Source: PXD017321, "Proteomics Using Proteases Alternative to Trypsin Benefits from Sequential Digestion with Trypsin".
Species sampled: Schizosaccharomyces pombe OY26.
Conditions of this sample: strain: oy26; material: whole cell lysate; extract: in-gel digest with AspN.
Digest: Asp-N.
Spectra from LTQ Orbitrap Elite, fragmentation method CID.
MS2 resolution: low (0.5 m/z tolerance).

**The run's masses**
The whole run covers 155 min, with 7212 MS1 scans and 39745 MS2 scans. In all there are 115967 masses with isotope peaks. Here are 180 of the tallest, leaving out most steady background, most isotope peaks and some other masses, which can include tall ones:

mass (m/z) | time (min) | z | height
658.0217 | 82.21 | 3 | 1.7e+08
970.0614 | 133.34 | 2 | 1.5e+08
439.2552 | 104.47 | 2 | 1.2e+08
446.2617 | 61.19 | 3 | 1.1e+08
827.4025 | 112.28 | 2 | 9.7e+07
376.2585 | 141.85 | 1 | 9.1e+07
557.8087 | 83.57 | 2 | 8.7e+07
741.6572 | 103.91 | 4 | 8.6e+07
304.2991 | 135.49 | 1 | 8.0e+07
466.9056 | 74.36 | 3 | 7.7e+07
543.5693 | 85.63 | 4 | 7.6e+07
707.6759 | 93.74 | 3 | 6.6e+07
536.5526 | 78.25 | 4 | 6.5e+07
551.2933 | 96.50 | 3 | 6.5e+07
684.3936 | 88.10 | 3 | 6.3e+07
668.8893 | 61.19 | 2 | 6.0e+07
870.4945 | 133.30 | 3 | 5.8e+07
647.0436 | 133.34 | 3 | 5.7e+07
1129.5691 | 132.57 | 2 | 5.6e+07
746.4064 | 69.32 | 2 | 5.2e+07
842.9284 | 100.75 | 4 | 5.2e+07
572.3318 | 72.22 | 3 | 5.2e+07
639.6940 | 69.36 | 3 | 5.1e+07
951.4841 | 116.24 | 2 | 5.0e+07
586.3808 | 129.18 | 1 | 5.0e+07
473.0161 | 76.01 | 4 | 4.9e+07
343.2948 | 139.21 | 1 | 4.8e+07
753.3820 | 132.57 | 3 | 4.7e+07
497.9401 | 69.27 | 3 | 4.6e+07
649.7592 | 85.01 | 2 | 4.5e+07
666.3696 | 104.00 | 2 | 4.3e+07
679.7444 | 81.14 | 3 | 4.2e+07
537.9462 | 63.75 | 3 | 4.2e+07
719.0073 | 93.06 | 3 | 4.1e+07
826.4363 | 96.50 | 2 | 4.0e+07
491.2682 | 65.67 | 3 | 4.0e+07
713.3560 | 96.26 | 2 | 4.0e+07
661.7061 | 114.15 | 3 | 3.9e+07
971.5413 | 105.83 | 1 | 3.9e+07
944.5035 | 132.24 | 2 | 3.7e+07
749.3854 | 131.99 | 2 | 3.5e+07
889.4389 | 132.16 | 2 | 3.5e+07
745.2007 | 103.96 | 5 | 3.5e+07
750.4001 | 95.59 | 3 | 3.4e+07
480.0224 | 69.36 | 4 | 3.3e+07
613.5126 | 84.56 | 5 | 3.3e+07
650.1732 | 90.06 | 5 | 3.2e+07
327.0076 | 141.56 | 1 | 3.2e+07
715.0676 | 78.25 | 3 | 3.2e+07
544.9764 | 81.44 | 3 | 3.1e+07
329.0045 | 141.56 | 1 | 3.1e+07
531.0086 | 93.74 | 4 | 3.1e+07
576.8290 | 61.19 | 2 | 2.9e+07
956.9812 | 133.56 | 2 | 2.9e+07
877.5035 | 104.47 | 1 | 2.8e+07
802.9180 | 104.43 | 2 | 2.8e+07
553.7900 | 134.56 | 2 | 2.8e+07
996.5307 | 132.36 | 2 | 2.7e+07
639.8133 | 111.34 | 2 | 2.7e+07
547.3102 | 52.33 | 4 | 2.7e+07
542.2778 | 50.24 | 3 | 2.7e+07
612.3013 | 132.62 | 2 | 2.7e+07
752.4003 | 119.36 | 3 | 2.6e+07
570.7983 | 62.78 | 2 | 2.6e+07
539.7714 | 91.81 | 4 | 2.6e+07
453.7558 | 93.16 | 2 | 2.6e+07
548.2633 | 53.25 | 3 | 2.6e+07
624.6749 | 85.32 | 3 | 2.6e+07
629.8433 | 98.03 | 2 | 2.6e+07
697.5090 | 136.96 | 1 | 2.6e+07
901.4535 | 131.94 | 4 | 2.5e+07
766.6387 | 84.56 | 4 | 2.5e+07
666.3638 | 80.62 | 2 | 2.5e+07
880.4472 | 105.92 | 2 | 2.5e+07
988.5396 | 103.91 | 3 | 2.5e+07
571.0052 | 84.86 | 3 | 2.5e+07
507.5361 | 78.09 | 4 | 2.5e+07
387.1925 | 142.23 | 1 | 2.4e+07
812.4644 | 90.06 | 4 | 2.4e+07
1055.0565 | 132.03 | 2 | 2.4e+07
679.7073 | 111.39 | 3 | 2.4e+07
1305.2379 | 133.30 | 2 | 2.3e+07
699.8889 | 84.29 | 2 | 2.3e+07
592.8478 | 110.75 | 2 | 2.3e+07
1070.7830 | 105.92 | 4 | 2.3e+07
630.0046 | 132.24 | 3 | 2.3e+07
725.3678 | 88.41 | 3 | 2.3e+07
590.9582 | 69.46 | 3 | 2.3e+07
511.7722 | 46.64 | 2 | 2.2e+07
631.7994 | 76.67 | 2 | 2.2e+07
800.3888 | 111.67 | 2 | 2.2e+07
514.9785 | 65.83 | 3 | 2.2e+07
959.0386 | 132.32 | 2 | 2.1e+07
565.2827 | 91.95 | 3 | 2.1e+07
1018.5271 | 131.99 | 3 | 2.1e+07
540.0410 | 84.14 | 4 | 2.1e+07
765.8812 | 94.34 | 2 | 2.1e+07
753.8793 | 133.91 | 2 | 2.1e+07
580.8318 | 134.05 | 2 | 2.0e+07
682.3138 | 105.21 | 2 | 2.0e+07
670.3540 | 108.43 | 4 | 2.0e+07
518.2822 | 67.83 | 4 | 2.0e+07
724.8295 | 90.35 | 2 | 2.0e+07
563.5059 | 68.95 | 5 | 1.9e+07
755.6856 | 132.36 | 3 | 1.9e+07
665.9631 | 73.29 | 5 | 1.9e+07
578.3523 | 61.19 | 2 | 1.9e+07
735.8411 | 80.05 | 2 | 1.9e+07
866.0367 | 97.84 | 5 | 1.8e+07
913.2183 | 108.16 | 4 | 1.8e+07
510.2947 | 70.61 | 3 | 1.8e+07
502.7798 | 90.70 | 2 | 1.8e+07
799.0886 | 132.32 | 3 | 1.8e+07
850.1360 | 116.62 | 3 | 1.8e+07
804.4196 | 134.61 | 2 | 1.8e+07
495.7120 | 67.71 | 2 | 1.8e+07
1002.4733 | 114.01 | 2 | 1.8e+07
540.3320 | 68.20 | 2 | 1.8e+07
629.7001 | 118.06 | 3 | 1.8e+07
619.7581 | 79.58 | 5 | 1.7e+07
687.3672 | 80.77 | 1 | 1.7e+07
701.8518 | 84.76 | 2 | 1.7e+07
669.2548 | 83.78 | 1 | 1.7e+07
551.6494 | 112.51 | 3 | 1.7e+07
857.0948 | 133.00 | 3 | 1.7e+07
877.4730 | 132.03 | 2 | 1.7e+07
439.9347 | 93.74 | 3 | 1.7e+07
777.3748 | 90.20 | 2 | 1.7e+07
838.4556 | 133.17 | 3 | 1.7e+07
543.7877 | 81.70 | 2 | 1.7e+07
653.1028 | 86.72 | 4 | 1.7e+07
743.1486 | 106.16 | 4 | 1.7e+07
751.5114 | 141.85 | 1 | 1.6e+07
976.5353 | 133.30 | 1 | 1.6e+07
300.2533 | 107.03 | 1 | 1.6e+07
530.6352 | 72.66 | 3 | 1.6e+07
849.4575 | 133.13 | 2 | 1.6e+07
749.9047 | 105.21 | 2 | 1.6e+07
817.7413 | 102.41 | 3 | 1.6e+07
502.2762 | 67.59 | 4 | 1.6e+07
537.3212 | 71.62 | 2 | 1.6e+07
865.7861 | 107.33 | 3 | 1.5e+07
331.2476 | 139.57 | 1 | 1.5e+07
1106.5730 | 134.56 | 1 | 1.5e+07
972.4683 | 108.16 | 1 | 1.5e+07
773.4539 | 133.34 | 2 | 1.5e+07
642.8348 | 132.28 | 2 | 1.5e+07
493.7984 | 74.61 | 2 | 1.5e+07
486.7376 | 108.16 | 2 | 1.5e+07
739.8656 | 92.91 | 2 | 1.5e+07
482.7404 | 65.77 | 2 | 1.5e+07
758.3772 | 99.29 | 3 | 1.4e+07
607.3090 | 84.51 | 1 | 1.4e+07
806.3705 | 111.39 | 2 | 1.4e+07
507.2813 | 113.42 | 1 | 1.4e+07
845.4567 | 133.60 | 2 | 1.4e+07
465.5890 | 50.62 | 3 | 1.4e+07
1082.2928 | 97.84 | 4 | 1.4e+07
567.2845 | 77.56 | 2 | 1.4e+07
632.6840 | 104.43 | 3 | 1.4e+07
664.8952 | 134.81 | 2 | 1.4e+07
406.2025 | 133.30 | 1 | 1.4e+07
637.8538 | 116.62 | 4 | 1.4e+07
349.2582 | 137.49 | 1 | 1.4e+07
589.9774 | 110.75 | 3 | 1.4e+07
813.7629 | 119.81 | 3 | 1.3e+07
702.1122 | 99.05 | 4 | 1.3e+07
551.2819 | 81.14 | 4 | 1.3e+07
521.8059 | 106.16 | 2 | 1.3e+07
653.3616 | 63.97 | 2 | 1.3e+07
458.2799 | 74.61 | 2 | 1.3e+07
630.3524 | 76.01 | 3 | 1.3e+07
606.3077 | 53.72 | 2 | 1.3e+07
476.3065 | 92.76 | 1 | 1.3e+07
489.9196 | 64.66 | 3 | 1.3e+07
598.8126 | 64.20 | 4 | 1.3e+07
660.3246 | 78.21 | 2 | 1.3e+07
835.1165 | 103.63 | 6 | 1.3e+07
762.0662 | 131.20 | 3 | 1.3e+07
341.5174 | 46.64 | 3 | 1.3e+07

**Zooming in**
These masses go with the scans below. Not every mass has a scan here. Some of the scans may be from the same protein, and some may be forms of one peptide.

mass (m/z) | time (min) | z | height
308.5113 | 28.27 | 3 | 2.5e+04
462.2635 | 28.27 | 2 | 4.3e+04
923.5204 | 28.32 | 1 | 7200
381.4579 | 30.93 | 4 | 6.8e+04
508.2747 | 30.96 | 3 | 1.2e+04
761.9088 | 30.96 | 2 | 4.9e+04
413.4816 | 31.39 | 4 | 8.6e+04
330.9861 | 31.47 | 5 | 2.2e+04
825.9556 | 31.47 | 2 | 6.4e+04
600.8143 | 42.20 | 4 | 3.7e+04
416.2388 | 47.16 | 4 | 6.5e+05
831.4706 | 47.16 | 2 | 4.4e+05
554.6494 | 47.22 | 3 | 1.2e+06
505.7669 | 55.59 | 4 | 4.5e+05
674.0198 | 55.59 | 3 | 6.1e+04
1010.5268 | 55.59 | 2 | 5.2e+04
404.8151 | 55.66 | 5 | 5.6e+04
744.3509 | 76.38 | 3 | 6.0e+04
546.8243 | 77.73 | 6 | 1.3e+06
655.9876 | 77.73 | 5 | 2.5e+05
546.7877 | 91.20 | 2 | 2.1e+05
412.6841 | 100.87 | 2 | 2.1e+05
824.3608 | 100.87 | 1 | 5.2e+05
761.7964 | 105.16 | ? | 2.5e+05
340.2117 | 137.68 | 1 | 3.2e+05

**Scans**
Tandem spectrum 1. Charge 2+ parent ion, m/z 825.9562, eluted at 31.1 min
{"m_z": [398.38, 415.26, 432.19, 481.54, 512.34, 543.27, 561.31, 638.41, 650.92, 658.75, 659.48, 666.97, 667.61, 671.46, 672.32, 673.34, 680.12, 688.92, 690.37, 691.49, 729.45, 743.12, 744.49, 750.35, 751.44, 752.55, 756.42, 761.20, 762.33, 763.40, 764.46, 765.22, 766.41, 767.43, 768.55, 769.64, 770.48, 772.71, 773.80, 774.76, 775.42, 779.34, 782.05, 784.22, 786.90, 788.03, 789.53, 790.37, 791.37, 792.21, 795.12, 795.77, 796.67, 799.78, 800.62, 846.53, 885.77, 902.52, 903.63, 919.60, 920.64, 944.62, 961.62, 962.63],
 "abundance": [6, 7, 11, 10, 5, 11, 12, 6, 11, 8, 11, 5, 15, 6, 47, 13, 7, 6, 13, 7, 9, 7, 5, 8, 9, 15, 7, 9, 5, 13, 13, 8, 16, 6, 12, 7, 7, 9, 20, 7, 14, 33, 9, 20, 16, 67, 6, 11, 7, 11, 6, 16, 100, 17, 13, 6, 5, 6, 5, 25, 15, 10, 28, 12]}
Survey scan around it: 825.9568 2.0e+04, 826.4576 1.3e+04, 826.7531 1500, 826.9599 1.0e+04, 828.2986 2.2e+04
Peaks accounted for:
432.19 y3 +RWA
561.31 y4 +E
690.37 y5 +E
846.53 y6 +R
398.38 b3 +KLR
512.34 b4 +N
961.62 b7 +HRR
543.27 y4-H2O
672.32 y5-H2O
944.62 b7-NH3
673.34 y5-H2O M+1
691.49 y5 M+1
962.63 b7 M+1
Plausible peptides:
1. KLRNHRREERWA (confident)

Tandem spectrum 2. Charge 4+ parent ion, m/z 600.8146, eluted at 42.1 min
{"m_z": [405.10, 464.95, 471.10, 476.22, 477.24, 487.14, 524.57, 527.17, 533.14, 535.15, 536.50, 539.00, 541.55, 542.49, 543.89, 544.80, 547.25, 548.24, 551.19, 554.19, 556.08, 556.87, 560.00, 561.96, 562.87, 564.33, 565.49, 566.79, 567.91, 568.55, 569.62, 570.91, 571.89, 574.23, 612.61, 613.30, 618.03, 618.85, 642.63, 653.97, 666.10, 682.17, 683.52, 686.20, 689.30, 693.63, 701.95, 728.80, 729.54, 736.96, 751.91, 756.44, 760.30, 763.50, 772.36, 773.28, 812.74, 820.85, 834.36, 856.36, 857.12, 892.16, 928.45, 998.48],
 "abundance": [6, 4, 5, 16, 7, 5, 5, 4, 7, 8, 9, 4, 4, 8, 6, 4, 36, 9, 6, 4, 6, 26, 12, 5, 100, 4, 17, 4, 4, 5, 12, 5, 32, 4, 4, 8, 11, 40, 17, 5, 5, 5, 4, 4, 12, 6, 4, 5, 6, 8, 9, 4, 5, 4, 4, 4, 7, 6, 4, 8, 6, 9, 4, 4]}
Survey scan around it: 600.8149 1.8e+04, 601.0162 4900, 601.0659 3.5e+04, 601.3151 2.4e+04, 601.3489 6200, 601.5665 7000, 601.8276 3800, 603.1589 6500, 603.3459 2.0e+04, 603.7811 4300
Peaks accounted for:
405.10 y3 +KEE
476.22 y4 +A
547.25 y5 +A
689.30 y7 +AA
760.30 y8 +A
928.45 y10 +PA
736.96 b15++
856.36 b18++ +PAA
892.16 b19++ +A
618.85 b20+++ +A
751.91 b24+++
477.24 y4 M+1
548.24 y5 M+1
Plausible peptides:
1. DTKLANGEKTGKASAPAAAAAAKEE (confident)

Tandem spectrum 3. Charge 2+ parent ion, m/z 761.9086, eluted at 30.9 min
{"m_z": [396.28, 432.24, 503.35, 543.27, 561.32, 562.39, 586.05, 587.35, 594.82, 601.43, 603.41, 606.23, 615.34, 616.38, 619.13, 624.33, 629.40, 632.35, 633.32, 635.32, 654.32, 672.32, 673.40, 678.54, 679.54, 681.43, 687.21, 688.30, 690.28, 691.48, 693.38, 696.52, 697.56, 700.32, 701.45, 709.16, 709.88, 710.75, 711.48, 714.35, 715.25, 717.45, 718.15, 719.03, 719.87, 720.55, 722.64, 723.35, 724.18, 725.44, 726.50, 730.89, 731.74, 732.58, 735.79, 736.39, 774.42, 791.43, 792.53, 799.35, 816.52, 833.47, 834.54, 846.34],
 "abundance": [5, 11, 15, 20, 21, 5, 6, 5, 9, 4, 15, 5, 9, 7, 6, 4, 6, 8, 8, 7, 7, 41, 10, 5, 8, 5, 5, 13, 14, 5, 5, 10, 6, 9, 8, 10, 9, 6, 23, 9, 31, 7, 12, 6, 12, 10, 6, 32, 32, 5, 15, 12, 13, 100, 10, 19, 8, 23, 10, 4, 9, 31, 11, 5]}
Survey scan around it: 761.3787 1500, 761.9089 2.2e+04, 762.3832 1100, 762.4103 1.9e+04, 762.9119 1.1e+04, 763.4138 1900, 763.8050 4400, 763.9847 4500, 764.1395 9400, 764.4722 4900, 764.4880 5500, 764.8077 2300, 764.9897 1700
Compared with scan 1, the neutral mass is about 128.10 Da lighter. The peaks in common include that scan's y3, y4, y5 and y6. Shifted by that mass: scan 1's b7 to 833.47 (b6 here).
Peaks accounted for:
432.24 y3 +RWA
561.32 y4 +E
690.28 y5 +E
846.34 y6 +R
833.47 b6
543.27 y4-H2O
503.35 b4-H2O
816.52 b6-NH3
562.39 y4 M+1
834.54 b6 M+1
Plausible peptides:
1. LRNHRREERWA (probable)

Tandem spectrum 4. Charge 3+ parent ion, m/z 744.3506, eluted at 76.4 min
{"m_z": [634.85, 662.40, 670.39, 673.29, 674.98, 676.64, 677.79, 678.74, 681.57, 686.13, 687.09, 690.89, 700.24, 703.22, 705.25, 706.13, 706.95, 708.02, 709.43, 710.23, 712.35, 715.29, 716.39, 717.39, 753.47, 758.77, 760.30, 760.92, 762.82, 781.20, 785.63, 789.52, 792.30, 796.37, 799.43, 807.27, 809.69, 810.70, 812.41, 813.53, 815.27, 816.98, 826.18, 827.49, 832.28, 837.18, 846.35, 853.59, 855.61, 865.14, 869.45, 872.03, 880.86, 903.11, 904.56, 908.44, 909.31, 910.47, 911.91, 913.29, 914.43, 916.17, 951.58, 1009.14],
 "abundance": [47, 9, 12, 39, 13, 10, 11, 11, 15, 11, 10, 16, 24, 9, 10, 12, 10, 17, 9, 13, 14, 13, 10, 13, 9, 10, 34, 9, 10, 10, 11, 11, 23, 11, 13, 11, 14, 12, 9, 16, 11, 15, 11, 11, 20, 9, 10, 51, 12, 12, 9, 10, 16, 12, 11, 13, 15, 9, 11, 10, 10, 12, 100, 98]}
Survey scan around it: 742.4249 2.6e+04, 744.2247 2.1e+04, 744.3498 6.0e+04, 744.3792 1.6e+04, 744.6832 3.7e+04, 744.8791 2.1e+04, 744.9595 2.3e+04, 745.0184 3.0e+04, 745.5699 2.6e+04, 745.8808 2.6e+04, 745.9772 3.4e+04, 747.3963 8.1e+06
Peaks accounted for:
760.30 y14++
853.59 y15++ +W
903.11 y16++ +V
951.58 y17++ +P
634.85 y17+++
1009.14 y18++ +D
673.29 y18+++
712.35 b6
670.39 b12++
799.43 b14++ +EE
Plausible peptides:
1. DVDPVWPSSEVKEEEAGEKT (probable)

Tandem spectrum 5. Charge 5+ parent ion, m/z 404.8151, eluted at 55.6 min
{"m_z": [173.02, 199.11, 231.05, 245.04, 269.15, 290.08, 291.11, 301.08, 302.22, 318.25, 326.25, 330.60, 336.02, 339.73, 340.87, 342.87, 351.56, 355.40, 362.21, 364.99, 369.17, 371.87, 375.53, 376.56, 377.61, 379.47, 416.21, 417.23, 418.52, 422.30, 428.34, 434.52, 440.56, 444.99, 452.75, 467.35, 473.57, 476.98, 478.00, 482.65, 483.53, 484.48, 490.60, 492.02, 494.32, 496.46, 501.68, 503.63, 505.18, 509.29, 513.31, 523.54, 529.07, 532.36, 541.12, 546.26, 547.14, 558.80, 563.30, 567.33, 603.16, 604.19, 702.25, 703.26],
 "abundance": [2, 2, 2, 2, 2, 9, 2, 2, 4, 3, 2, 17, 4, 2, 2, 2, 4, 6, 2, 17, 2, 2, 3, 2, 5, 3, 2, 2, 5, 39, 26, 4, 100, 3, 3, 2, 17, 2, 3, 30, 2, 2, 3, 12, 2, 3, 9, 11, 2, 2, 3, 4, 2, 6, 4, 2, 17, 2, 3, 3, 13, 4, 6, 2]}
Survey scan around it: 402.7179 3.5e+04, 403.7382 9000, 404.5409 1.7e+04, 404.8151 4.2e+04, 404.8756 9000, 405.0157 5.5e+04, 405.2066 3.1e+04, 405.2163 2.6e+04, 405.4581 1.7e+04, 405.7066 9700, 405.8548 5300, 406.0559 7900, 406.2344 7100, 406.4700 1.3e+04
Peaks accounted for:
503.63 y10++
547.14 y11++ +S
364.99 y11+++
440.56 y13+++ +LL
473.57 y14+++ +V
245.04 b2 +DE
603.16 b5 +NDE
702.25 b6 +V
604.19 b5 M+1
703.26 b6 M+1
Plausible peptides:
1. DENDEVLLSGFGRKGKAKG (probable)

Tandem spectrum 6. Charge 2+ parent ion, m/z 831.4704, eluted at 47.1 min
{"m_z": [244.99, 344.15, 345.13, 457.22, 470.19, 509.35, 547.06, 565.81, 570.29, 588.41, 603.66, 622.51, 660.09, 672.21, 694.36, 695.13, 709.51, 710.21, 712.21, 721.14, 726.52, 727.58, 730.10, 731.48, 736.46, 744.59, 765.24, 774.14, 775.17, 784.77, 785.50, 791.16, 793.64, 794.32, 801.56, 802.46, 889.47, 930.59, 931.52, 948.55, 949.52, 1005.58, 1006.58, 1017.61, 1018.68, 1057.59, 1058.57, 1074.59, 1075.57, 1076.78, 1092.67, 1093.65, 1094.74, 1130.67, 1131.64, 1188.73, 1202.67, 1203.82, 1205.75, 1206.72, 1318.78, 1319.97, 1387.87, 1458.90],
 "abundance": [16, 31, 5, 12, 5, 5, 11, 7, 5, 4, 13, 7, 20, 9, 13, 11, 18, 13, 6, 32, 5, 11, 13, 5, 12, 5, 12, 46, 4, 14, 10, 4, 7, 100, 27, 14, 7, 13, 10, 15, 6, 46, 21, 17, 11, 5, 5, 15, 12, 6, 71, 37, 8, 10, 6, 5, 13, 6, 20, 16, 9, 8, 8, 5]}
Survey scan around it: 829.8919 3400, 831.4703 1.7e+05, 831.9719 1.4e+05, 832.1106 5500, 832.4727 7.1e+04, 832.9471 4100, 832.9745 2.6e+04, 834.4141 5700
Compared with scan 5, the neutral mass is about 358.11 Da lighter. Shared peaks include scan 5's b2 and y11++. Moved by the same mass: scan 5's b6 to 344.15 (b3 here).
Peaks accounted for:
588.41 y6
744.59 y7 +R
801.56 y8 +G
948.55 y9 +F
1005.58 y10 +G
1092.67 y11 +S
547.06 y11++
1205.75 y12 +L
603.66 y12++
1318.78 y13 +L
660.09 y13++
709.51 y14++ +V
774.14 y15++ +E
244.99 b2 +DE
344.15 b3 +V
457.22 b4 +L
570.29 b5 +L
1074.59 b10
1202.67 b11 +K
1387.87 b13 +GK
694.36 b13++
1458.90 b14 +A
730.10 b14++
794.32 b15++ +K
726.52 y7-H2O
930.59 y9-H2O
1188.73 y12-NH3
1057.59 b10-NH3
721.14 b14-H2O++
802.46 y8 M+1
949.52 y9 M+1
1006.58 y10 M+1
1093.65 y11 M+1
1203.82 b11 M+1
1206.72 y12 M+1
1319.97 y13 M+1
Plausible peptides:
1. DEVLLSGFGRKGKAKG (confident)

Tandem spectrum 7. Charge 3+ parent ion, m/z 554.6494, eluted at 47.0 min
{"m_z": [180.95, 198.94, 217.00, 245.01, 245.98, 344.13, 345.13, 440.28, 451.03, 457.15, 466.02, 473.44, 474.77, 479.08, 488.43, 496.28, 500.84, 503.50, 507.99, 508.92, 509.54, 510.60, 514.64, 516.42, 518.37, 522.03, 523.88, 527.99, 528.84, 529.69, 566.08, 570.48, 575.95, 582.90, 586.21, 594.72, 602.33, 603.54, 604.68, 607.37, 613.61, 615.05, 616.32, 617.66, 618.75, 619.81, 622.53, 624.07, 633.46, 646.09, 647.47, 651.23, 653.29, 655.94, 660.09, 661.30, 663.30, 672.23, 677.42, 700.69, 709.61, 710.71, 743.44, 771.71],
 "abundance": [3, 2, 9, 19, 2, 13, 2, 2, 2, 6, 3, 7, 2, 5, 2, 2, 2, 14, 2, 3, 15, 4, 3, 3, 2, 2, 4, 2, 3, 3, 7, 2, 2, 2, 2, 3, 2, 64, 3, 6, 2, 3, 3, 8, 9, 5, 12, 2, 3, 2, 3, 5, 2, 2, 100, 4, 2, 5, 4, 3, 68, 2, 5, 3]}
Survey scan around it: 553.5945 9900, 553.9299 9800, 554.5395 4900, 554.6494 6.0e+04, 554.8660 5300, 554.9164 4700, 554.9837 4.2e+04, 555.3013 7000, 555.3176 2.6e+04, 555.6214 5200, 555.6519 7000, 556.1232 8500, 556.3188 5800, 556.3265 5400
Same neutral mass as scan 6, in a different charge state and at about the same time. The peaks in common include that scan's b2, b3, b4, y12++, y13++ and y14++.
Peaks accounted for:
474.77 y9++
503.50 y10++ +G
603.54 y12++ +LS
660.09 y13++ +L
709.61 y14++ +V
245.01 b2 +DE
344.13 b3 +V
457.15 b4 +L
217.00 a2
Plausible peptides:
1. DEVLLSGFGRKGKAKG (probable)

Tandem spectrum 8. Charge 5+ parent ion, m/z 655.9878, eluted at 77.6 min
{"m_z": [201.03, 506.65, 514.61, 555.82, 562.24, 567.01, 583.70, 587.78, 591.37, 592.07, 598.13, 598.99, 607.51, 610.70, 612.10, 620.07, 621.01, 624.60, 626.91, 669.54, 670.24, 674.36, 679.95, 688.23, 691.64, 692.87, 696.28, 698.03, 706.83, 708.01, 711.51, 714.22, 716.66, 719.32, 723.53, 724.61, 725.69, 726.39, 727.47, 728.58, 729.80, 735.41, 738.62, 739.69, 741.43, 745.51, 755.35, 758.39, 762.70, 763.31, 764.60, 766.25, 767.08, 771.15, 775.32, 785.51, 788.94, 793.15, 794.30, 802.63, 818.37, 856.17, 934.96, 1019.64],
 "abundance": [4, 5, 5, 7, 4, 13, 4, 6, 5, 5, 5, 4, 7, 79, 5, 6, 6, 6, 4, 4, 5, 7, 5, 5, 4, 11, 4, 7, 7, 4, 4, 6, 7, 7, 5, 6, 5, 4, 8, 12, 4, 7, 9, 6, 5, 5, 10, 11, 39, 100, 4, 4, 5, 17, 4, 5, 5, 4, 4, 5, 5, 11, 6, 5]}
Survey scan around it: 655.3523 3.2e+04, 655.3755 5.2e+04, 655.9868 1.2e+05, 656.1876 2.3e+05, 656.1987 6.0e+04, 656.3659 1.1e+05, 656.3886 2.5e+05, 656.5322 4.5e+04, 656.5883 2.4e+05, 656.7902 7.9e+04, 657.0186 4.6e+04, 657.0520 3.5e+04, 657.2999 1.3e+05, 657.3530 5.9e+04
Peaks accounted for:
728.58 y6
771.15 y13++
856.17 y15++ +GL
785.51 b7
Plausible peptides:
1. DIPGVRFKVVKVAGVGLSALFHEKKEKPRA (probable)

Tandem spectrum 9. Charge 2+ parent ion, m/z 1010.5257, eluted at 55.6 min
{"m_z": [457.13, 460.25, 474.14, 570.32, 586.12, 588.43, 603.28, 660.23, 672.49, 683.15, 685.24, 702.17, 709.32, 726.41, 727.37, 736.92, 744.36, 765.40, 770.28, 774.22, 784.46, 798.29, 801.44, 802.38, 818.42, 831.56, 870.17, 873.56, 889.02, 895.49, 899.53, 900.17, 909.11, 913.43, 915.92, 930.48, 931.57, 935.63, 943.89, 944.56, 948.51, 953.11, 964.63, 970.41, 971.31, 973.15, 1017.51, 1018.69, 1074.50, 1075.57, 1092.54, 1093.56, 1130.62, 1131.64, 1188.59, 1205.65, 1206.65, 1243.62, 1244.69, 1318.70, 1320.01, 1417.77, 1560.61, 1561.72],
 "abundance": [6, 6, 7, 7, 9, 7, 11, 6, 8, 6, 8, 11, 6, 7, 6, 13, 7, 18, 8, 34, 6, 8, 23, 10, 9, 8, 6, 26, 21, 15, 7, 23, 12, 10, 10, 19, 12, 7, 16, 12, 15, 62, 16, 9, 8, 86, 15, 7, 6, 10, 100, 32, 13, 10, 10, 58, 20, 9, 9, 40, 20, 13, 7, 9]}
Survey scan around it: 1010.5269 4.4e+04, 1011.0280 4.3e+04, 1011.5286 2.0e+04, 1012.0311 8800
Relative to scan 6, the neutral mass is about 358.11 Da heavier. The peaks in common include scan 6's y7, y8, y9, y11, y12, y13, y14++ and y15++. Shifted by that mass, divided by the ion's charge: that scan's b3 to 702.17 (b6 here), b11 to 1560.61 (b14 here), b13++ to 873.56 (b16++ here), b14++ to 909.11 (b17++ here), b15++ to 973.15 (b18++ here).
Peaks accounted for:
460.25 y5
588.43 y6 +K
744.36 y7 +R
801.44 y8 +G
948.51 y9 +F
1092.54 y11 +SG
1205.65 y12 +L
1318.70 y13 +L
1417.77 y14 +V
709.32 y14++
774.22 y15++ +E
831.56 y16++ +D
953.11 y18++ +EN
474.14 b4
702.17 b6 +EV
1560.61 b14
873.56 b16++ +GK
909.11 b17++ +A
973.15 b18++ +K
570.32 y6-H2O
726.41 y7-H2O
784.46 y8-NH3
930.48 y9-H2O
1074.50 y11-H2O
1075.57 y11-NH3
1188.59 y12-NH3
457.13 b4-NH3
586.12 b5-NH3
685.24 b6-NH3
798.29 b7-NH3
603.28 y12++ or b5
802.38 y8 M+1
931.57 y9-H2O M+1
1093.56 y11 M+1
1206.65 y12 M+1
1561.72 b14 M+1
Plausible peptides:
1. DENDEVLLSGFGRKGKAKG (confident)

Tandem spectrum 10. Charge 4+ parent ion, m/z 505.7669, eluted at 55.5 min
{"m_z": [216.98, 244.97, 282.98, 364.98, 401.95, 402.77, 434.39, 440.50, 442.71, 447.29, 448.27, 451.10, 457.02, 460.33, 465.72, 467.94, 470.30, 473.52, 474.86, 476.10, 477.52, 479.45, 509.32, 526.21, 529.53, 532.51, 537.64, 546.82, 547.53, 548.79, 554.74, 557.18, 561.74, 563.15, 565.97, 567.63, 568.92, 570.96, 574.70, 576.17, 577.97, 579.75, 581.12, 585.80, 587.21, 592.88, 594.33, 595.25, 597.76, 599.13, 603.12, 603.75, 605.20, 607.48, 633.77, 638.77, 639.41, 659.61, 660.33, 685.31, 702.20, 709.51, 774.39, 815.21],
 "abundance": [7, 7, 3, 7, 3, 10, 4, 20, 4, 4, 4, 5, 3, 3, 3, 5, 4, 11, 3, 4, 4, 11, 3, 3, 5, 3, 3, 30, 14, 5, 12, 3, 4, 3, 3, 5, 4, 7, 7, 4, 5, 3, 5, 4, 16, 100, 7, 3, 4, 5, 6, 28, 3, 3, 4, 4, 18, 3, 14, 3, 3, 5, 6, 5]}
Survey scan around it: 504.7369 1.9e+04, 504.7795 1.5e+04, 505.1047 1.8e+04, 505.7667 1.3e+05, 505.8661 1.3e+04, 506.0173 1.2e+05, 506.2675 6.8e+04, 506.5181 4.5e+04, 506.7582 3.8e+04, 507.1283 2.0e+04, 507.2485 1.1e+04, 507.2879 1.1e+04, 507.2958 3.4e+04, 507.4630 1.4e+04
Same neutral mass as scan 5, at another charge and at about the same time. Shared peaks include that scan's b2, b5, b6, y11++, y13+++ and y14+++.
Peaks accounted for:
460.33 y5
546.82 y11++
603.75 y12++ +L
402.77 y12+++
660.33 y13++ +L
440.50 y13+++
473.52 y14+++ +V
554.74 y16+++ +DE
592.88 y17+++ +N
244.97 b2 +DE
603.12 b5 +NDE
702.20 b6 +V
815.21 b7 +L
Plausible peptides:
1. DENDEVLLSGFGRKGKAKG (confident)

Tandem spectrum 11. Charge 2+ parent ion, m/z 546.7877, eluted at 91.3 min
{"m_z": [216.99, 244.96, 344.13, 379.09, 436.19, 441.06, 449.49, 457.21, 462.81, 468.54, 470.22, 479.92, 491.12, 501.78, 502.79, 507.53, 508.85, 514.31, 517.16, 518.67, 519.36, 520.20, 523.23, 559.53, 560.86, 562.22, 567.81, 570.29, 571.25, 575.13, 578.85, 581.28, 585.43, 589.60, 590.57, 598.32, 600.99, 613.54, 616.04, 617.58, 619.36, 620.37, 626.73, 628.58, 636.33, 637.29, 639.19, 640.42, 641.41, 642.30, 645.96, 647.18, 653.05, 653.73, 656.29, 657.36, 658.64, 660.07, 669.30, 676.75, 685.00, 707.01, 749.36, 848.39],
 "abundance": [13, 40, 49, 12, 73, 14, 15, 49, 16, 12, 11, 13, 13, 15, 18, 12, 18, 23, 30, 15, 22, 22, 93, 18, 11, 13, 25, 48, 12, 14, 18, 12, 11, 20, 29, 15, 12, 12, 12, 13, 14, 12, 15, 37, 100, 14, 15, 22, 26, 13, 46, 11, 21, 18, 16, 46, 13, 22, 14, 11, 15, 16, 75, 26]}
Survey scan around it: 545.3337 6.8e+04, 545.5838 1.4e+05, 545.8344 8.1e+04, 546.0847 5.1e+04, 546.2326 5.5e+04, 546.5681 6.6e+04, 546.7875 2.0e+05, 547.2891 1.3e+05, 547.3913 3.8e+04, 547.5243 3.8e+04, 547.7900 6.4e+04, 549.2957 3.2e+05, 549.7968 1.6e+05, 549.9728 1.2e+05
Compared with scan 6, the neutral mass is about 569.37 Da lighter. The peaks in common include that scan's b2, b3, b4 and b5. Shifted by that mass: that scan's y9 to 379.09 (y3 here), y10 to 436.19 (y4 here), y11 to 523.23 (y5 here), y12 to 636.33 (y6 here), y13 to 749.36 (y7 here).
Peaks accounted for:
379.09 y3 +FGR
436.19 y4 +G
523.23 y5 +S
636.33 y6 +L
749.36 y7 +L
848.39 y8 +V
244.96 b2 +DE
344.13 b3 +V
457.21 b4 +L
570.29 b5 +L
657.36 b6 +S
216.99 a2
571.25 b5 M+1
637.29 y6 M+1
Plausible peptides:
1. DEVLLSGFGR (confident)

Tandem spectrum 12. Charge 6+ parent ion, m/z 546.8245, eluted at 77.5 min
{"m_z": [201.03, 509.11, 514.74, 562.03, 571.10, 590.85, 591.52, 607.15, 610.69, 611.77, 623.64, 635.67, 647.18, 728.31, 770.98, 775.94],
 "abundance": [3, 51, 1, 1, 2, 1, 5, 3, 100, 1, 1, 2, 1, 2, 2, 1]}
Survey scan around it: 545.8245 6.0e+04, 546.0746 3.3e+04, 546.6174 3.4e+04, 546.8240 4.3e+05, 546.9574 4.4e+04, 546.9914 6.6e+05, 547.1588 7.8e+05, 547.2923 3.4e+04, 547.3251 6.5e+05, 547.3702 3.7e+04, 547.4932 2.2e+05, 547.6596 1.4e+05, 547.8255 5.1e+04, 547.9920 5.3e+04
Peaks accounted for:
728.31 y6
635.67 y10++
201.03 a2
Plausible peptides:
1. DIPGVRFKVVKVAGVGLSALFHEKKEKPRA (possible)

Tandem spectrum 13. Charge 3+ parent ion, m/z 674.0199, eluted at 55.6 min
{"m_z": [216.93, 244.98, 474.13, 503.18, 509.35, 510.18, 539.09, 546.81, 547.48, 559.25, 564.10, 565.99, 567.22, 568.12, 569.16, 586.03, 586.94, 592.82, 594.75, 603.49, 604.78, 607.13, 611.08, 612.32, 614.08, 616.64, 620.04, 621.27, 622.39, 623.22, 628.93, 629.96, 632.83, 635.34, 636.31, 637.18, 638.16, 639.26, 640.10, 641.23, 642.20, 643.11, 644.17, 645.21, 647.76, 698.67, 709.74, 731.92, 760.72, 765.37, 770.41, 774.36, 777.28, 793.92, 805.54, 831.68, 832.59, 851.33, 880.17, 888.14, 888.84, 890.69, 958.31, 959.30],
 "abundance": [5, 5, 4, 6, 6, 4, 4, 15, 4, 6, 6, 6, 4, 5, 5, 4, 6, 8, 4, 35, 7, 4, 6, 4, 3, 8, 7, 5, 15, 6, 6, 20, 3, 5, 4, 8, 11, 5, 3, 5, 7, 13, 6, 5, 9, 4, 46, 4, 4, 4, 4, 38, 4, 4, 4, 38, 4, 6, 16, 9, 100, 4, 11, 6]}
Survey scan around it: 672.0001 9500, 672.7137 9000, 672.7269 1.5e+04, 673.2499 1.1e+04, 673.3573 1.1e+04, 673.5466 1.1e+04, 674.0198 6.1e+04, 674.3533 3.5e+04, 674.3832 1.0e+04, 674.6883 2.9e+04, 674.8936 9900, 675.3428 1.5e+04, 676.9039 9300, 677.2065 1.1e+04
Same neutral mass as scan 10, in a different charge state and at about the same time. The peaks in common include that scan's b2, y11++ and y12++.
Peaks accounted for:
546.81 y11++
603.49 y12++ +L
709.74 y14++ +VL
774.36 y15++ +E
831.68 y16++ +D
888.84 y17++ +N
244.98 b2 +DE
474.13 b4 +ND
643.11 b18-H2O+++
629.96 b12-H2O++ or y18-H2O+++
Plausible peptides:
1. DENDEVLLSGFGRKGKAKG (probable)

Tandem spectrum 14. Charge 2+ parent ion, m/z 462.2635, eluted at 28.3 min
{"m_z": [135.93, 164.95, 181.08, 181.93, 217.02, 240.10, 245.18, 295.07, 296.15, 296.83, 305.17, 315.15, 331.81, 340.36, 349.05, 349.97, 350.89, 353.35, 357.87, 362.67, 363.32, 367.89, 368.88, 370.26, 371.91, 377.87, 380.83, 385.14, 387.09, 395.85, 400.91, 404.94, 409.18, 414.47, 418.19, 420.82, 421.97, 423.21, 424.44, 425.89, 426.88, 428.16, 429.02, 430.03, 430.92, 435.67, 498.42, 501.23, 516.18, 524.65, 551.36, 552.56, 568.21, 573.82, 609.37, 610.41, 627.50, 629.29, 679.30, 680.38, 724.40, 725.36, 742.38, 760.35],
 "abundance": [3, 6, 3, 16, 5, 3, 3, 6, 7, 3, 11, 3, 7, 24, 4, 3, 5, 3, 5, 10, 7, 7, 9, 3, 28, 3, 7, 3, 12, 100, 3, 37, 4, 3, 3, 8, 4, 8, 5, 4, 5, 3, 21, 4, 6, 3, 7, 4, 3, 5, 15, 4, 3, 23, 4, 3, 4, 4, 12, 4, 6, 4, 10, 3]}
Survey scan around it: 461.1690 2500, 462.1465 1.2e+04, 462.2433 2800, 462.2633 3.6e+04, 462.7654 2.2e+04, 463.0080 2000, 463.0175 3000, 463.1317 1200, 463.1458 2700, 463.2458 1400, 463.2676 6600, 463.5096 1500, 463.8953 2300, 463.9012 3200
Peaks accounted for:
181.93 y1 +Y
295.07 y2 +I
423.21 y3 +K
551.36 y4 +K
679.30 y5 +K
340.36 y5++
404.94 y6++ +E
501.23 b4
629.29 b5 +K
742.38 b6 +I
371.91 b6++
395.85 y6-H2O++
724.40 b6-H2O
217.02 a2
135.93 imm. Y
552.56 y4 M+1
680.38 y5 M+1
Plausible peptides:
1. DEKKKIY (confident)

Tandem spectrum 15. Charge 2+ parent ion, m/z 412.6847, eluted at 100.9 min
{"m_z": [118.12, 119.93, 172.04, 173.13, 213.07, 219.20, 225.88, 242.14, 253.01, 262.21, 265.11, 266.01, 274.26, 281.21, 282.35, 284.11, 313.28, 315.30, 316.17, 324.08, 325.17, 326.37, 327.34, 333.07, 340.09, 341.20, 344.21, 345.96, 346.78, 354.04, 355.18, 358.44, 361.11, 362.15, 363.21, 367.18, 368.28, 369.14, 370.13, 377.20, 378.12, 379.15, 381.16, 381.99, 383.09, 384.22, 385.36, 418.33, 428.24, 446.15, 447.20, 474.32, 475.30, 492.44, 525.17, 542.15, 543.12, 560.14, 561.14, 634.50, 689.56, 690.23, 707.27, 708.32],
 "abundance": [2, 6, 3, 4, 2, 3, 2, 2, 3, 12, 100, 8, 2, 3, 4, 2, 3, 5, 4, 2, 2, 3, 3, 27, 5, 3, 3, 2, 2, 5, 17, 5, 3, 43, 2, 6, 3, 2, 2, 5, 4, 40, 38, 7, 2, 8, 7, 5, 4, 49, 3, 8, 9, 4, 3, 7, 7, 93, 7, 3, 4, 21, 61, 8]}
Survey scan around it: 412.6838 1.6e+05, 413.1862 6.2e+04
Peaks accounted for:
118.12 y1 +V
265.11 y2 +F
379.15 y3 +N
173.13 b2 +DG
333.07 b3 +C(+57.02)
446.15 b4 +L
560.14 b5 +N
707.27 b6 +F
362.15 y3-NH3
475.30 y4-NH3
542.15 b5-H2O
543.12 b5-NH3
690.23 b6-NH3
363.21 y3-NH3 M+1
447.20 b4 M+1
561.14 b5 M+1
708.32 b6 M+1
Plausible peptides:
1. DGC(+57.02)LNFV (confident)

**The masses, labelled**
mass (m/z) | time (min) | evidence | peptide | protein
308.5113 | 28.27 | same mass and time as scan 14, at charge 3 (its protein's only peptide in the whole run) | DEKKKIY | SPCC970.06 (rests on one peptide)
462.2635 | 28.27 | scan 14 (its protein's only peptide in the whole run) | DEKKKIY | SPCC970.06 (rests on one peptide)
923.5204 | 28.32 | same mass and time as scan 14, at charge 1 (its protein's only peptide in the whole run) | DEKKKIY | SPCC970.06 (rests on one peptide)
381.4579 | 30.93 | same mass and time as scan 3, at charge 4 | LRNHRREERWA | rps23
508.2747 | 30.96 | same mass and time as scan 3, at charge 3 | LRNHRREERWA | rps23
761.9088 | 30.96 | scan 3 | LRNHRREERWA | rps23
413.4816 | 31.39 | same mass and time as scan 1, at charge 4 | KLRNHRREERWA | rps23
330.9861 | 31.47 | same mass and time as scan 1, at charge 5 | KLRNHRREERWA | rps23
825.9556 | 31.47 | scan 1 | KLRNHRREERWA | rps23
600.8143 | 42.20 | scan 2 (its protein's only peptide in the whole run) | DTKLANGEKTGKASAPAAAAAAKEE | nhp6 (rests on one peptide)
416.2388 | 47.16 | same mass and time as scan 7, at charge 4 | DEVLLSGFGRKGKAKG | rps23
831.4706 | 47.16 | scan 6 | DEVLLSGFGRKGKAKG | rps23
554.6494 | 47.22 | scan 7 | DEVLLSGFGRKGKAKG | rps23
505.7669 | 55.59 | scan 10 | DENDEVLLSGFGRKGKAKG | rps23
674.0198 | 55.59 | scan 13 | DENDEVLLSGFGRKGKAKG | rps23
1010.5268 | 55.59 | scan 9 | DENDEVLLSGFGRKGKAKG | rps23
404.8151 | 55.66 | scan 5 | DENDEVLLSGFGRKGKAKG | rps23
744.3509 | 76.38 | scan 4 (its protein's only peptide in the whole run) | DVDPVWPSSEVKEEEAGEKT | rpc53 (rests on one peptide)
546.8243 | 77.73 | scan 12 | DIPGVRFKVVKVAGVGLSALFHEKKEKPRA (uncertain) | rps23, if the peptide is right
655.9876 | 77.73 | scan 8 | DIPGVRFKVVKVAGVGLSALFHEKKEKPRA | rps23
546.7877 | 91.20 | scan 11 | DEVLLSGFGR | rps23
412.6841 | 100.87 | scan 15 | DGC(+57.02)LNFV | rps23
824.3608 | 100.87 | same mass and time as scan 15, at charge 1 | DGC(+57.02)LNFV | rps23
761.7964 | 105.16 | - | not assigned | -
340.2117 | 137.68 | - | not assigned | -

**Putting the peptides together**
- Scans 1, 3, 5, 6, 7, 8, 9, 10, 11, 13 and 15: 7 peptides of Small ribosomal subunit protein uS12A (rps23, P0CT75). These scans cover residues 12-23 and 88-143 of its 143 residues. Scan 12 may belong here too.